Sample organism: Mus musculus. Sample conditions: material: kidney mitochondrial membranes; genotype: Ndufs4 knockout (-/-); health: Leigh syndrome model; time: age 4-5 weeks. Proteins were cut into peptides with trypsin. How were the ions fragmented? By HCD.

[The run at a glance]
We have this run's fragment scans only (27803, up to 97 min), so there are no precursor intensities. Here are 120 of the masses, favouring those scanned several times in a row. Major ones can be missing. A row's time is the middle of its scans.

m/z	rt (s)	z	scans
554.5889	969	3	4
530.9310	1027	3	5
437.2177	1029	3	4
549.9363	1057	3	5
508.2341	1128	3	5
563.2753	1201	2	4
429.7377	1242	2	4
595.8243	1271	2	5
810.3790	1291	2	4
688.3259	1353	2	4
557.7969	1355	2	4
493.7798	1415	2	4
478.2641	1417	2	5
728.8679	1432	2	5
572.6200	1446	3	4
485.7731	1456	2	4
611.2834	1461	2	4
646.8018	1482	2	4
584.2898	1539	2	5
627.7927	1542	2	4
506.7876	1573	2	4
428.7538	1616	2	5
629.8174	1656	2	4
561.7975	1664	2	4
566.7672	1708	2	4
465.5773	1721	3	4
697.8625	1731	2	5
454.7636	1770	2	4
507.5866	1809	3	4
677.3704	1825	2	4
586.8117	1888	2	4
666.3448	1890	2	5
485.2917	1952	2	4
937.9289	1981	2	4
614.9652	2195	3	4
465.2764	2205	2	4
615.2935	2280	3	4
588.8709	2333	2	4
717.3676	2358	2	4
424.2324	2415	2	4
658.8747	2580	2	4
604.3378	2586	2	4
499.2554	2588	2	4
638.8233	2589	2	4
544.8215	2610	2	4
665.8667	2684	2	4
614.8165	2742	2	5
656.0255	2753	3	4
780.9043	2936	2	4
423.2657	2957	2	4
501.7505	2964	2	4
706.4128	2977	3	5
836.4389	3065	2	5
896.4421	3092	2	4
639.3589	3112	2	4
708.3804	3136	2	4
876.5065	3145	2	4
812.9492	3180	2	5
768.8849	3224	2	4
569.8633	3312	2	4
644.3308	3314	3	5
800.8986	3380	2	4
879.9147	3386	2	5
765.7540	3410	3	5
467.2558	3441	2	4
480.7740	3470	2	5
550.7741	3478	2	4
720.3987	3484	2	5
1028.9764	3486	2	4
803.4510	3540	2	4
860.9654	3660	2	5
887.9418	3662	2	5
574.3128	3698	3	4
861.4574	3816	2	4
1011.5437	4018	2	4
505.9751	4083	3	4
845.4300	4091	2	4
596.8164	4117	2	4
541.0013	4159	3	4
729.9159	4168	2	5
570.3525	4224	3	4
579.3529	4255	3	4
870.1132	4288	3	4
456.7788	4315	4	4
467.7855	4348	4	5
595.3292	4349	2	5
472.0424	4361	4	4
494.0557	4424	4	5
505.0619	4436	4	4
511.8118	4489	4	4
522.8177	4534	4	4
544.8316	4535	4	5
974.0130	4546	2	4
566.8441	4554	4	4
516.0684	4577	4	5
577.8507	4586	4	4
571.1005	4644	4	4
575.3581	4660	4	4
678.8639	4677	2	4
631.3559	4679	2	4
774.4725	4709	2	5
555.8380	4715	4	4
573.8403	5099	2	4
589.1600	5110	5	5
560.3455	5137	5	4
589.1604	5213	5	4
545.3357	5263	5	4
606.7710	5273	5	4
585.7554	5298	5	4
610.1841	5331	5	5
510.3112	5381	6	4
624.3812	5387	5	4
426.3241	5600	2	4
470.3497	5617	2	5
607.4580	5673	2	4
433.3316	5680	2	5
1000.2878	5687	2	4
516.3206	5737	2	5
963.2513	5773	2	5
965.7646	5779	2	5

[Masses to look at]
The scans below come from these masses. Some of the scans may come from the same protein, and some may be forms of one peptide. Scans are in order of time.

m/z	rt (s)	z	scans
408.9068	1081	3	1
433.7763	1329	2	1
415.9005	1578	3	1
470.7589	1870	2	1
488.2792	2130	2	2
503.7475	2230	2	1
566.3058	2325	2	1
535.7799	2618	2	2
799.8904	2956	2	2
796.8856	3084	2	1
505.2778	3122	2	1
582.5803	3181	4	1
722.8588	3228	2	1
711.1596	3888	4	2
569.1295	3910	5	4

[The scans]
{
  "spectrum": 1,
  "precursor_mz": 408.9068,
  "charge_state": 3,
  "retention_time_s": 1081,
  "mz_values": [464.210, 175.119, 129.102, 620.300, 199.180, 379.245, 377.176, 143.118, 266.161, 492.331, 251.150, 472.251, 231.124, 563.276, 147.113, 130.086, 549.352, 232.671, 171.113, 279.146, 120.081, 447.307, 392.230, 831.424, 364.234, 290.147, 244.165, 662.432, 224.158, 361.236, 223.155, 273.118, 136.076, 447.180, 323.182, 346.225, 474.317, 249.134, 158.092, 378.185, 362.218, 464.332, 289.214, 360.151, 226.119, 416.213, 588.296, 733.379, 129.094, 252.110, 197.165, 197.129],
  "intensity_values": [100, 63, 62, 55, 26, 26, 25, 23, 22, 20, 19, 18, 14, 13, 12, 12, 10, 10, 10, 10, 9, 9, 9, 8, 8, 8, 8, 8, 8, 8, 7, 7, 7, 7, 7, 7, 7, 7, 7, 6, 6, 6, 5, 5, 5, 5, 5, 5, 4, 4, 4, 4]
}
Interpretation: KHLIIGVSSDR
Certainty: very high
Protein: ATP synthase F(1) complex subunit gamma, mitochondrial (Atp5f1c, Q91VR2)
Matched peaks: 464.210 [y4]; 175.119 [y1]; 620.300 [y6]; 379.245 [b3]; 377.176 [y3]; 143.118 [internal-IG-CO]; 266.161 [b2]; 492.331 [b4]; 251.150 [internal-HL]; 563.276 [y5]; 171.113 [internal-IG]; 364.234 [internal-HLI]; 290.147 [y2]; 662.432 [b6]; 361.236 [b3-H2O]; 223.155 [internal-HL-CO]; 273.118 [y2-NH3]; 447.180 [y4-NH3]; 474.317 [b4-H2O]; 249.134 [b2-NH3]; 158.092 [y1-NH3]; 362.218 [b3-NH3]; 464.332 [a4]; 360.151 [y3-NH3]; 733.379 [y7]

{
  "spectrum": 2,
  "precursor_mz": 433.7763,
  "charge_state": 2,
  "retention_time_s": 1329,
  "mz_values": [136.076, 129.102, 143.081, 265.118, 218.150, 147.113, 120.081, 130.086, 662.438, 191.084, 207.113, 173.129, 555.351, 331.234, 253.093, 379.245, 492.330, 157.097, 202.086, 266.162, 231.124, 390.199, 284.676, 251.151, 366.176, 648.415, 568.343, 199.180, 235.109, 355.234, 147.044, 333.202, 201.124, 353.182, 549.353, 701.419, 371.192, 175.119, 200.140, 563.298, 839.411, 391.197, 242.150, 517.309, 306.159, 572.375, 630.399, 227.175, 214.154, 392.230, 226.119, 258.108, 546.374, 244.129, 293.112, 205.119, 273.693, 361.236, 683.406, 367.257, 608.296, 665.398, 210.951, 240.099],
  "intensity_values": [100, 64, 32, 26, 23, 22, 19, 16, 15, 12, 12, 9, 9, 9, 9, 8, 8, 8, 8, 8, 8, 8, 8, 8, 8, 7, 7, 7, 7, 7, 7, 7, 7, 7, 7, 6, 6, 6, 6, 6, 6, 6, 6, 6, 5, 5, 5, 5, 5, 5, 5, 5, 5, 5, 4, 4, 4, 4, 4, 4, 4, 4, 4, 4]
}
Interpretation: KHLIIGVS
Certainty: low
Protein: ATP synthase F(1) complex subunit gamma, mitochondrial (Atp5f1c, Q91VR2), if the peptide is right
Matched peaks: 662.438 [b6]; 379.245 [b3]; 492.330 [b4]; 266.162 [b2]; 244.129 [y3-H2O]; 205.119 [y2]; 361.236 [b3-H2O]

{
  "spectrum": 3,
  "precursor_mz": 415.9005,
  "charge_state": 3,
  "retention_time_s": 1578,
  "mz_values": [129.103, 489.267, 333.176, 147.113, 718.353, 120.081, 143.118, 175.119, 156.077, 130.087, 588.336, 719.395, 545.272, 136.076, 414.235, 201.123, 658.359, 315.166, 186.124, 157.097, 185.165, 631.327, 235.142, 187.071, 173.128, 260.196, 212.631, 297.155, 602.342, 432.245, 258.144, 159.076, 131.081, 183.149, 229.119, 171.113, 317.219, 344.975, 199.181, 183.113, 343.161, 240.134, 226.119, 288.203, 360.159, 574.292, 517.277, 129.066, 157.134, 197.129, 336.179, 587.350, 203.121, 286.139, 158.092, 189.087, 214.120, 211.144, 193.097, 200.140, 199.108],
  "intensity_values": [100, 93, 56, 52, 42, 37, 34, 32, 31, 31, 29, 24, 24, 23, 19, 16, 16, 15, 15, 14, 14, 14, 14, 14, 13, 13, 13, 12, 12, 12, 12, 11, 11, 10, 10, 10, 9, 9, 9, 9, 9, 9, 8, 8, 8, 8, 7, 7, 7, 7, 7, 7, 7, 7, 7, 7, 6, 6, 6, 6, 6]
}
Interpretation: GKEVMIVGVGEK
Certainty: very high
Protein: ATP synthase F(1) complex subunit gamma, mitochondrial (Atp5f1c, Q91VR2)
Matched peaks: 129.103 [y1-H2O]; 489.267 [y5]; 333.176 [y3]; 147.113 [y1]; 130.087 [y1-NH3]; 588.336 [y6]; 545.272 [b5]; 414.235 [b4]; 658.359 [b6]; 315.166 [b3]; 186.124 [b2]; 297.155 [b3-H2O]; 432.245 [y4]; 258.144 [y2-H2O]; 343.161 [internal-GVGE]; 360.159 [internal-EVM]; 517.277 [a5]; 286.139 [internal-VGE]; 214.120 [internal-GVG]; 199.108 [b4-NH3(2+)]

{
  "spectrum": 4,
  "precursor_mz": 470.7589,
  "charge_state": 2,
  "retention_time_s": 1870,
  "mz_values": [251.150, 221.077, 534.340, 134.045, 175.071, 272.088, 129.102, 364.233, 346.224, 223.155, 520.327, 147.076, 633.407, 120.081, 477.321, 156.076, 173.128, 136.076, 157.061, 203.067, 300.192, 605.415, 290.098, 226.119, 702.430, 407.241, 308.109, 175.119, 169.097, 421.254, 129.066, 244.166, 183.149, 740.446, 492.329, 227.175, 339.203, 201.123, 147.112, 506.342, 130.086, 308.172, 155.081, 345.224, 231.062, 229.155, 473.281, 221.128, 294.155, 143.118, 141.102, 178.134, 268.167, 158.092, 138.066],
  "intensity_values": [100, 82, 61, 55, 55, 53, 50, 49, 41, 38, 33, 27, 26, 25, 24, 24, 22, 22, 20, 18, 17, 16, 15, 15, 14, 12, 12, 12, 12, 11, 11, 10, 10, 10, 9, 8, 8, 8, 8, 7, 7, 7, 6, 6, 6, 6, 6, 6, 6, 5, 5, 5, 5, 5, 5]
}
Interpretation: HLIIGVSSD
Certainty: very high
Protein: ATP synthase F(1) complex subunit gamma, mitochondrial (Atp5f1c, Q91VR2)
Matched peaks: 251.150 [b2]; 221.077 [y2]; 534.340 [b5]; 134.045 [y1]; 175.071 [internal-SS]; 364.233 [b3]; 346.224 [b3-H2O]; 223.155 [a2]; 147.076 [internal-SS-CO]; 633.407 [b6]; 477.321 [b4]; 157.061 [internal-SS-H2O]; 203.067 [y2-H2O]; 605.415 [a6]; 290.098 [y3-H2O]; 702.430 [b7-H2O]; 308.109 [y3]; 227.175 [internal-LI]; 506.342 [a5]

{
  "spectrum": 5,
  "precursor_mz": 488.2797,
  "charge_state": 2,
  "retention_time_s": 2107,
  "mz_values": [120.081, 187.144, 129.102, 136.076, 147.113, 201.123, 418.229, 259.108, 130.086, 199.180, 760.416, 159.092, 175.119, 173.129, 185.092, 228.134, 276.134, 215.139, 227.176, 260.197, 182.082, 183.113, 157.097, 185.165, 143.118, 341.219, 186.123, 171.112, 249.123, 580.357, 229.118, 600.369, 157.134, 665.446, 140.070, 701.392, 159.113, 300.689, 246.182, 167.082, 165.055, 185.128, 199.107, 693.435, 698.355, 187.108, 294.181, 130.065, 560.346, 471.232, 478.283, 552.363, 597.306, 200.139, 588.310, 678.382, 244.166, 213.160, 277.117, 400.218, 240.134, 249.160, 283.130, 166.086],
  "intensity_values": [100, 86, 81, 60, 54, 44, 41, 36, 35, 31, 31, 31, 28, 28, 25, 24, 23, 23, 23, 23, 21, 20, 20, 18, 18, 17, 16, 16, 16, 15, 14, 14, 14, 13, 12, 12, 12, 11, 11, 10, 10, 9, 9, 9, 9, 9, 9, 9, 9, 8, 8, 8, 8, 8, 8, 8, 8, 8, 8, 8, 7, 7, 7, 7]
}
Interpretation: PSILFPSSK
Certainty: very high
Protein: ATP synthase F(0) complex subunit a (Mtatp6, P00848)
Matched peaks: 120.081 [imm F]; 129.102 [y1-H2O]; 147.113 [y1]; 418.229 [y4]; 130.086 [y1-NH3]; 185.092 [b2]; 157.097 [a2]; 167.082 [b2-H2O]; 678.382 [y6]; 400.218 [y4-H2O]

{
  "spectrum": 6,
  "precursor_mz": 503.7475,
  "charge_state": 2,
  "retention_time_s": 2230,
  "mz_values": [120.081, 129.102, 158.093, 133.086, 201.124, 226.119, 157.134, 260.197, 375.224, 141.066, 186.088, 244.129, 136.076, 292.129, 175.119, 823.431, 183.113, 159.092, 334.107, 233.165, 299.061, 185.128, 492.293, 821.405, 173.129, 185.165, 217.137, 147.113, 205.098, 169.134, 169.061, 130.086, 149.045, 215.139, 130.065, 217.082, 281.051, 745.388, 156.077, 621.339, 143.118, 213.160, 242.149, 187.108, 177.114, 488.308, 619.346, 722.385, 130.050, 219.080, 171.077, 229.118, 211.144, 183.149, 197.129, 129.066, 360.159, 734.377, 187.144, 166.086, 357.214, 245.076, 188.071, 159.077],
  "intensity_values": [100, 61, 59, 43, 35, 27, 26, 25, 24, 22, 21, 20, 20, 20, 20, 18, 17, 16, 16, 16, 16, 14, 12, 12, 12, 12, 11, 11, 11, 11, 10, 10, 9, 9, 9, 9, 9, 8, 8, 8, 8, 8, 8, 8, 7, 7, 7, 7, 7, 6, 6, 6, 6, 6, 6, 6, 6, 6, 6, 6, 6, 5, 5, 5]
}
Interpretation: NASDMIDKL
Certainty: very high
Protein: ATP synthase F(1) complex subunit gamma, mitochondrial (Atp5f1c, Q91VR2)
Matched peaks: 158.093 [a2]; 260.197 [y2]; 375.224 [y3]; 186.088 [b2]; 821.405 [y7]; 169.061 [b2-NH3]; 488.308 [y4]; 619.346 [y5]; 734.377 [y6]; 357.214 [y3-H2O]

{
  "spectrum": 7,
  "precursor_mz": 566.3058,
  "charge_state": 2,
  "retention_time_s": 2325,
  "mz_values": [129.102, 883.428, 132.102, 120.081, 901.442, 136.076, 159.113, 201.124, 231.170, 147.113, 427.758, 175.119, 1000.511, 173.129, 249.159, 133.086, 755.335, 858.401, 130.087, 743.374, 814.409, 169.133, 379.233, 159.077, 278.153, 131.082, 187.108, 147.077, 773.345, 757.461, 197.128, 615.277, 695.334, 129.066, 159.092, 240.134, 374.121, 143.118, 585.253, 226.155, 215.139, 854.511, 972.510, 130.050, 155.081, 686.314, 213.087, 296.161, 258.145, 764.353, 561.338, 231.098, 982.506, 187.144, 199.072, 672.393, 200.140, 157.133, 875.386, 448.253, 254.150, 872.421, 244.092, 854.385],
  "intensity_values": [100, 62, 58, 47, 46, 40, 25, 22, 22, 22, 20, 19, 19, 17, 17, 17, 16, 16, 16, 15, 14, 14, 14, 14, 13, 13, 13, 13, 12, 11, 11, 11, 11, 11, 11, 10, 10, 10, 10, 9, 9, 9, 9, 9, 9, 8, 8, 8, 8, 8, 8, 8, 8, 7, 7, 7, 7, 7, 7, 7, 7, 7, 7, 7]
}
Interpretation: KPPTFGDASVI
Certainty: very high
Protein: ATP synthase F(1) complex subunit gamma, mitochondrial (Atp5f1c, Q91VR2)
Matched peaks: 883.428 [b9-H2O]; 132.102 [y1]; 120.081 [imm F]; 901.442 [b9]; 231.170 [y2]; 1000.511 [b10]; 743.374 [b7]; 814.409 [b8]; 615.277 [internal-PPTFGD]; 240.134 [internal-ASV-H2O]; 226.155 [b2]; 972.510 [a10]; 296.161 [internal-PPT]; 258.145 [internal-ASV]; 982.506 [b10-H2O]; 244.092 [internal-GDA]

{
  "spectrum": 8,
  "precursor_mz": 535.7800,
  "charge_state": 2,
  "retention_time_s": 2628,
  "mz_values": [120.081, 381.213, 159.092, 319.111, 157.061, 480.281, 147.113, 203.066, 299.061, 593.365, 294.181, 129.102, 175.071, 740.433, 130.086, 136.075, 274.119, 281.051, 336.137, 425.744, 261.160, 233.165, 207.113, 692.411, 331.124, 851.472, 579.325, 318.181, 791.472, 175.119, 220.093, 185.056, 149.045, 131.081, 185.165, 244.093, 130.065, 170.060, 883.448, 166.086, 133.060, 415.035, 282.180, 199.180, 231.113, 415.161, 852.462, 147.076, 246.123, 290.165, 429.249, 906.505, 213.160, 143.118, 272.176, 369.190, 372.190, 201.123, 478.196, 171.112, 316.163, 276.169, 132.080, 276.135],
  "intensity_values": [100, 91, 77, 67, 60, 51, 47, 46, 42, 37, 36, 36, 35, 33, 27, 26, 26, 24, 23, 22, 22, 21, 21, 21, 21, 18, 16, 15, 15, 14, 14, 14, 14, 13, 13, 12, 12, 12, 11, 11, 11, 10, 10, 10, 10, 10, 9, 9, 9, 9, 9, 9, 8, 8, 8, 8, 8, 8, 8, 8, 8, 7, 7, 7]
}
Interpretation: SDQFLVSFK
Certainty: very high
Protein: ATP synthase F(1) complex subunit gamma, mitochondrial (Atp5f1c, Q91VR2)
Matched peaks: 120.081 [imm F]; 381.213 [y3]; 480.281 [y4]; 147.113 [y1]; 203.066 [b2]; 593.365 [y5]; 294.181 [y2]; 129.102 [y1-H2O]; 175.071 [a2]; 740.433 [y6]; 130.086 [y1-NH3]; 425.744 [y7-H2O(2+)]; 261.160 [internal-FL]; 233.165 [internal-FL-CO]; 331.124 [b3]; 851.472 [y7-NH3]; 185.056 [b2-H2O]; 185.165 [internal-LV-CO]; 244.093 [internal-DQ]; 213.160 [internal-LV]; 478.196 [b4]; 276.169 [y2-H2O]; 276.135 [internal-QF]

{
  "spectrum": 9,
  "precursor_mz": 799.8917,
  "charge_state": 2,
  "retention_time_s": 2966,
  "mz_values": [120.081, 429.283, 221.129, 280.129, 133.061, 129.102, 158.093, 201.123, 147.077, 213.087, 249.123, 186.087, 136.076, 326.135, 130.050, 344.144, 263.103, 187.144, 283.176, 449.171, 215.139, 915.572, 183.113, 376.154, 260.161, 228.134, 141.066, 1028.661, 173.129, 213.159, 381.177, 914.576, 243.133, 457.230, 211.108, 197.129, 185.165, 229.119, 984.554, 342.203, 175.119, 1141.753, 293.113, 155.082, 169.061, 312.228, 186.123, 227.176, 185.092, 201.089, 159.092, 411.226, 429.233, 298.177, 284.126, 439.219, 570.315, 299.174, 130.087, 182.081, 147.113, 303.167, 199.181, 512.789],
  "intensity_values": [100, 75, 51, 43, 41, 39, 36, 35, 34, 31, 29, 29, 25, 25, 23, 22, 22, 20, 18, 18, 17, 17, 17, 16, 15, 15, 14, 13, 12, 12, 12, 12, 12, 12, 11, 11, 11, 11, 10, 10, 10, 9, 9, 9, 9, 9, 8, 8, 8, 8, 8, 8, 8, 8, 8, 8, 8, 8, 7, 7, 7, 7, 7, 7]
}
Interpretation: NASDM[+15.9949]IDKLTLTFN
Certainty: very low
Protein: ATP synthase F(1) complex subunit gamma, mitochondrial (Atp5f1c, Q91VR2), if the peptide is right
Matched peaks: 120.081 [imm F]; 280.129 [y2]; 133.061 [y1]; 158.093 [a2]; 186.087 [b2]; 263.103 [y2-NH3]; 376.154 [internal-DM[+15.9949]I]; 381.177 [y3]; 169.061 [b2-NH3]

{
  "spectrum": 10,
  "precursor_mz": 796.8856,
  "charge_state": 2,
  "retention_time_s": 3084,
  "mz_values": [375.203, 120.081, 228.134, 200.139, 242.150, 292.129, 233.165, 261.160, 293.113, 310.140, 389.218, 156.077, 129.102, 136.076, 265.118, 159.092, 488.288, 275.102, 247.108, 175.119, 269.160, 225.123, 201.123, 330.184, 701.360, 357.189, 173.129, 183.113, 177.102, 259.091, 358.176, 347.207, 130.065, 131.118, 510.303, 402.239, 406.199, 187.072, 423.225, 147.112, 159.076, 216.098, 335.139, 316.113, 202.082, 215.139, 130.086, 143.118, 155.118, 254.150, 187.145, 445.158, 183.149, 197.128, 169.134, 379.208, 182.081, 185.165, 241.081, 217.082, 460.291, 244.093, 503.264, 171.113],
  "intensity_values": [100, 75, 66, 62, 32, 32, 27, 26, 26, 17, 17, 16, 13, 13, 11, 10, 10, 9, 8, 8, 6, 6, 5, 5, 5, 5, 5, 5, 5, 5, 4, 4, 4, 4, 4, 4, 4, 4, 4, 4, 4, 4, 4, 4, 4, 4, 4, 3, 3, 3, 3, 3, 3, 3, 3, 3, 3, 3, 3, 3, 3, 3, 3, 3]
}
Interpretation: unassigned

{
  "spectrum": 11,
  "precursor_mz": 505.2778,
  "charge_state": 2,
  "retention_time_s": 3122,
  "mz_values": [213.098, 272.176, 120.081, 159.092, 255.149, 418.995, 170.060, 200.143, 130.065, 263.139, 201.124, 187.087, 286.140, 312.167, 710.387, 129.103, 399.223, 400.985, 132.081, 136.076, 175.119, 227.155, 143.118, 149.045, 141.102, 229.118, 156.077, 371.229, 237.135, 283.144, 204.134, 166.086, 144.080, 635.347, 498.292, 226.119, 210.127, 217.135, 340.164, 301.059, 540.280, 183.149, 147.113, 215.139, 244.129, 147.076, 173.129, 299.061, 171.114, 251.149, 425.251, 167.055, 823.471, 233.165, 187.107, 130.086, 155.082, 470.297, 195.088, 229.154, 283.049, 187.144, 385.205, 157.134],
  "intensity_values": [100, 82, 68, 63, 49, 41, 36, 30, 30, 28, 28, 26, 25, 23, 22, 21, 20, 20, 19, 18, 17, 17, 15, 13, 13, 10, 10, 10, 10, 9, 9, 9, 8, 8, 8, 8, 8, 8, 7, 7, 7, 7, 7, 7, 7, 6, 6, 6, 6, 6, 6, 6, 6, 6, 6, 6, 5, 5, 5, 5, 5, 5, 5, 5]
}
Interpretation: WIGLDLVHG
Certainty: very high
Protein: T-complex protein 1 subunit alpha (Tcp1, P11983)
Matched peaks: 213.098 [y2]; 272.176 [a2]; 159.092 [imm W]; 286.140 [internal-GLD]; 312.167 [y3]; 710.387 [y7]; 399.223 [internal-IGLD]; 635.347 [y6-H2O]; 540.280 [y5]; 425.251 [y4]; 823.471 [y8]; 195.088 [y2-H2O]

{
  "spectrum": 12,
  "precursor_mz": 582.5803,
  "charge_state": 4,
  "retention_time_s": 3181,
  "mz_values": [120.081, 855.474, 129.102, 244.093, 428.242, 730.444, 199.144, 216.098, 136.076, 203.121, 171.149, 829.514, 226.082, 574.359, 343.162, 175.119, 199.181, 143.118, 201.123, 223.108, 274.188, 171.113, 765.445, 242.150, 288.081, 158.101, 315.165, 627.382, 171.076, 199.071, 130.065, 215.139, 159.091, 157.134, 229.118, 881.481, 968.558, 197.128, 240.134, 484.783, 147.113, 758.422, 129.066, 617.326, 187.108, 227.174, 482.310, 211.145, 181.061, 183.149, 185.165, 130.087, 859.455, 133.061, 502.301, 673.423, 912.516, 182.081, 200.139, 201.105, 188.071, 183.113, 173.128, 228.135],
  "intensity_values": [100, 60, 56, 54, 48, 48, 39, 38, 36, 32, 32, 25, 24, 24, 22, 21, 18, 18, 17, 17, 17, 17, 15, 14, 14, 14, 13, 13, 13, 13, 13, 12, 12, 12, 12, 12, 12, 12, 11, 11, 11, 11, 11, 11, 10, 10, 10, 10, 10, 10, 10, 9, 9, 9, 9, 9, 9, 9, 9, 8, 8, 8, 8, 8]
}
Interpretation: NEVAALTAAGKEVMIVGVGEKIK
Certainty: high
Protein: ATP synthase F(1) complex subunit gamma, mitochondrial (Atp5f1c, Q91VR2)
Matched peaks: 129.102 [y1-H2O]; 244.093 [b2]; 730.444 [y7]; 216.098 [a2]; 829.514 [y8]; 226.082 [b2-H2O]; 574.359 [y5]; 343.162 [b3]; 242.150 [internal-VAA]; 315.165 [a3]; 147.113 [y1]; 130.087 [y1-NH3]; 673.423 [y6]

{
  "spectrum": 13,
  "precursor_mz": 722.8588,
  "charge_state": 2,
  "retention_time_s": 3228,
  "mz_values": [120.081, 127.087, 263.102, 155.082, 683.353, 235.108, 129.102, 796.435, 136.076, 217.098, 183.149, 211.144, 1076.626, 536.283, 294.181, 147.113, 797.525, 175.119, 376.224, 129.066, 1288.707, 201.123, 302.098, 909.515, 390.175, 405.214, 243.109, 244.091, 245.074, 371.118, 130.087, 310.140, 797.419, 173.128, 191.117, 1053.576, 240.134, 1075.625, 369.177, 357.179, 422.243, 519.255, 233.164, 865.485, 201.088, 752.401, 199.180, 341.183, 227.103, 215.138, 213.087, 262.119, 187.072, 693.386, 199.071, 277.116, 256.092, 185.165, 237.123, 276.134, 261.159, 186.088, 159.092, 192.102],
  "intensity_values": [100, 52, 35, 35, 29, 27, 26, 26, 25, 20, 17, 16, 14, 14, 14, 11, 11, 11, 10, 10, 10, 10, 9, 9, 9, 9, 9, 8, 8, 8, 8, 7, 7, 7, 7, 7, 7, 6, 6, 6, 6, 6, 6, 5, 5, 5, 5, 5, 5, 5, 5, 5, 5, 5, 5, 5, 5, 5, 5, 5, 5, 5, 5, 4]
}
Interpretation: FDEGSIIFNQFK
Certainty: very high
Protein: ATP synthase F(1) complex subunit gamma, mitochondrial (Atp5f1c, Q91VR2)
Matched peaks: 120.081 [imm F]; 263.102 [b2]; 683.353 [y5]; 235.108 [a2]; 129.102 [y1-H2O]; 796.435 [y6]; 536.283 [y4]; 294.181 [y2]; 147.113 [y1]; 302.098 [internal-DEG]; 909.515 [y7]; 390.175 [internal-FNQ]; 405.214 [y3-NH3]; 130.087 [y1-NH3]; 1053.576 [y9]; 422.243 [y3]; 519.255 [y4-NH3]

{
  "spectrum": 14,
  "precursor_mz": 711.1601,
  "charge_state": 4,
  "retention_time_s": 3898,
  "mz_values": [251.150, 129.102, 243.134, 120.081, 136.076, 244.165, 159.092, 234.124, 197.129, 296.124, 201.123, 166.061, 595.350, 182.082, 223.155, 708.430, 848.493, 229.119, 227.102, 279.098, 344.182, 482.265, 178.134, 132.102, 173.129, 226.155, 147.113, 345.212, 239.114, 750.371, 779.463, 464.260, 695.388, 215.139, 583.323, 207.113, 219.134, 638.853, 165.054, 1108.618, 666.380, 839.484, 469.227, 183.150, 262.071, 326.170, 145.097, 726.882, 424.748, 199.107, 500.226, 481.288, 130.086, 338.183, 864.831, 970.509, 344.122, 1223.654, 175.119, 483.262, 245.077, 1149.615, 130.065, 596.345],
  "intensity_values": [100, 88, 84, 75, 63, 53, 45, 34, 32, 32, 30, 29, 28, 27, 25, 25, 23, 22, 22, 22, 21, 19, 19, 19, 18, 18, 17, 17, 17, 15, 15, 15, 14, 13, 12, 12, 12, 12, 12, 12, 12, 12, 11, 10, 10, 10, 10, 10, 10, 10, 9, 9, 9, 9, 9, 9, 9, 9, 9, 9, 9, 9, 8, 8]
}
Interpretation: LHSFQHWLVKLIIKQMMLIHTPK
Certainty: very high
Protein: ATP synthase F(0) complex subunit a (Mtatp6, P00848)
Matched peaks: 251.150 [b2]; 129.102 [y1-H2O]; 243.134 [b4(2+)]; 120.081 [imm F]; 244.165 [y2]; 159.092 [imm W]; 234.124 [b4-H2O(2+)]; 595.350 [y5]; 223.155 [a2]; 708.430 [y6]; 482.265 [y4]; 226.155 [y2-H2O]; 147.113 [y1]; 345.212 [y3]; 239.114 [internal-HT]; 750.371 [b6]; 464.260 [y4-H2O]; 695.388 [b11(2+)]; 638.853 [b10(2+)]; 839.484 [y7]; 199.107 [internal-TP]; 500.226 [internal-HSFQ]; 130.086 [y1-NH3]; 338.183 [b3]; 970.509 [y8]

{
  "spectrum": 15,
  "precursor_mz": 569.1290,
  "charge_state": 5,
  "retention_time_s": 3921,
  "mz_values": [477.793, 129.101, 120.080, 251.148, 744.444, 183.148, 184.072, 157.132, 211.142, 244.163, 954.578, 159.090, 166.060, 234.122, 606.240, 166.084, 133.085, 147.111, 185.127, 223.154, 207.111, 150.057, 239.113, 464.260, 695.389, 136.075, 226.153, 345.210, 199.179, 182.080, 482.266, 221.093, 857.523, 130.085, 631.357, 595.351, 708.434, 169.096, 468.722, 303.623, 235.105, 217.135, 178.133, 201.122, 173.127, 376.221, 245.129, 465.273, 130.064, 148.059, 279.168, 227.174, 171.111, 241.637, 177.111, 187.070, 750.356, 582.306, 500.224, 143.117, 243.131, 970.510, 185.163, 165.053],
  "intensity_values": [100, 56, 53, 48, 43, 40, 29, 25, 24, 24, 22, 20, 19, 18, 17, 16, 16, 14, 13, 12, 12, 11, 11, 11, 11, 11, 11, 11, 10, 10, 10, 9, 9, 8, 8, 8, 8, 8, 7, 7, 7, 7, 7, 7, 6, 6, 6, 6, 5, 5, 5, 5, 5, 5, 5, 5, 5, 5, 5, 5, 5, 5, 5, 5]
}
The same neutral mass as scan 14, at another charge and at about the same time. Shared peaks include that scan's b11(2+), y1, y2, y3, y4, y5, y6 and y8.
Interpretation: LHSFQHWLVKLIIKQMMLIHTPK
Certainty: very high
Protein: ATP synthase F(0) complex subunit a (Mtatp6, P00848)
Matched peaks: 129.101 [y1-H2O]; 120.080 [imm F]; 251.148 [b2]; 244.163 [y2]; 159.090 [imm W]; 234.122 [b4-H2O(2+)]; 147.111 [y1]; 223.154 [a2]; 464.260 [y4-H2O]; 695.389 [b11(2+)]; 226.153 [y2-H2O]; 345.210 [y3]; 482.266 [y4]; 130.085 [y1-NH3]; 595.351 [y5]; 708.434 [y6]; 468.722 [b7(2+)]; 241.637 [y4(2+)]; 750.356 [b6]; 500.224 [internal-HSFQ]; 970.510 [y8]

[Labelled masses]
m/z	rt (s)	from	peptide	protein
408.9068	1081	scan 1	KHLIIGVSSDR	Atp5f1c
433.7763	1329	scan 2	KHLIIGVS (only a guess)	Atp5f1c, if the peptide is right
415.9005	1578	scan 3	GKEVMIVGVGEK	Atp5f1c
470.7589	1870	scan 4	HLIIGVSSD	Atp5f1c
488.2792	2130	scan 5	PSILFPSSK	Mtatp6
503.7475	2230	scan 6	NASDMIDKL	Atp5f1c
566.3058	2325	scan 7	KPPTFGDASVI	Atp5f1c
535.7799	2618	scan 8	SDQFLVSFK	Atp5f1c
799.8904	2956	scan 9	NASDM[+15.9949]IDKLTLTFN (only a guess)	Atp5f1c, if the peptide is right
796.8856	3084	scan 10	unknown	-
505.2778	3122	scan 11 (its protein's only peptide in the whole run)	WIGLDLVHG	Tcp1 (rests on one peptide)
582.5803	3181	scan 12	NEVAALTAAGKEVMIVGVGEKIK	Atp5f1c
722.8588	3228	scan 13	FDEGSIIFNQFK	Atp5f1c
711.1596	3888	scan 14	LHSFQHWLVKLIIKQMMLIHTPK	Mtatp6
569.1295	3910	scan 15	LHSFQHWLVKLIIKQMMLIHTPK	Mtatp6

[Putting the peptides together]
- Scans 1, 3, 4, 6, 7, 8, 12 and 13: 8 peptides of ATP synthase F(1) complex subunit gamma, mitochondrial (Atp5f1c, Q91VR2). These scans cover residues 90-100, 116-138, 146-154, 159-169, 180-191 and 263-271 of its 298 residues. Scans 2 and 9 may belong here too.
- Scans 5, 14 and 15: 2 peptides of ATP synthase F(0) complex subunit a (Mtatp6, P00848). These scans cover residues 27-35 and 42-64 of its 226 residues.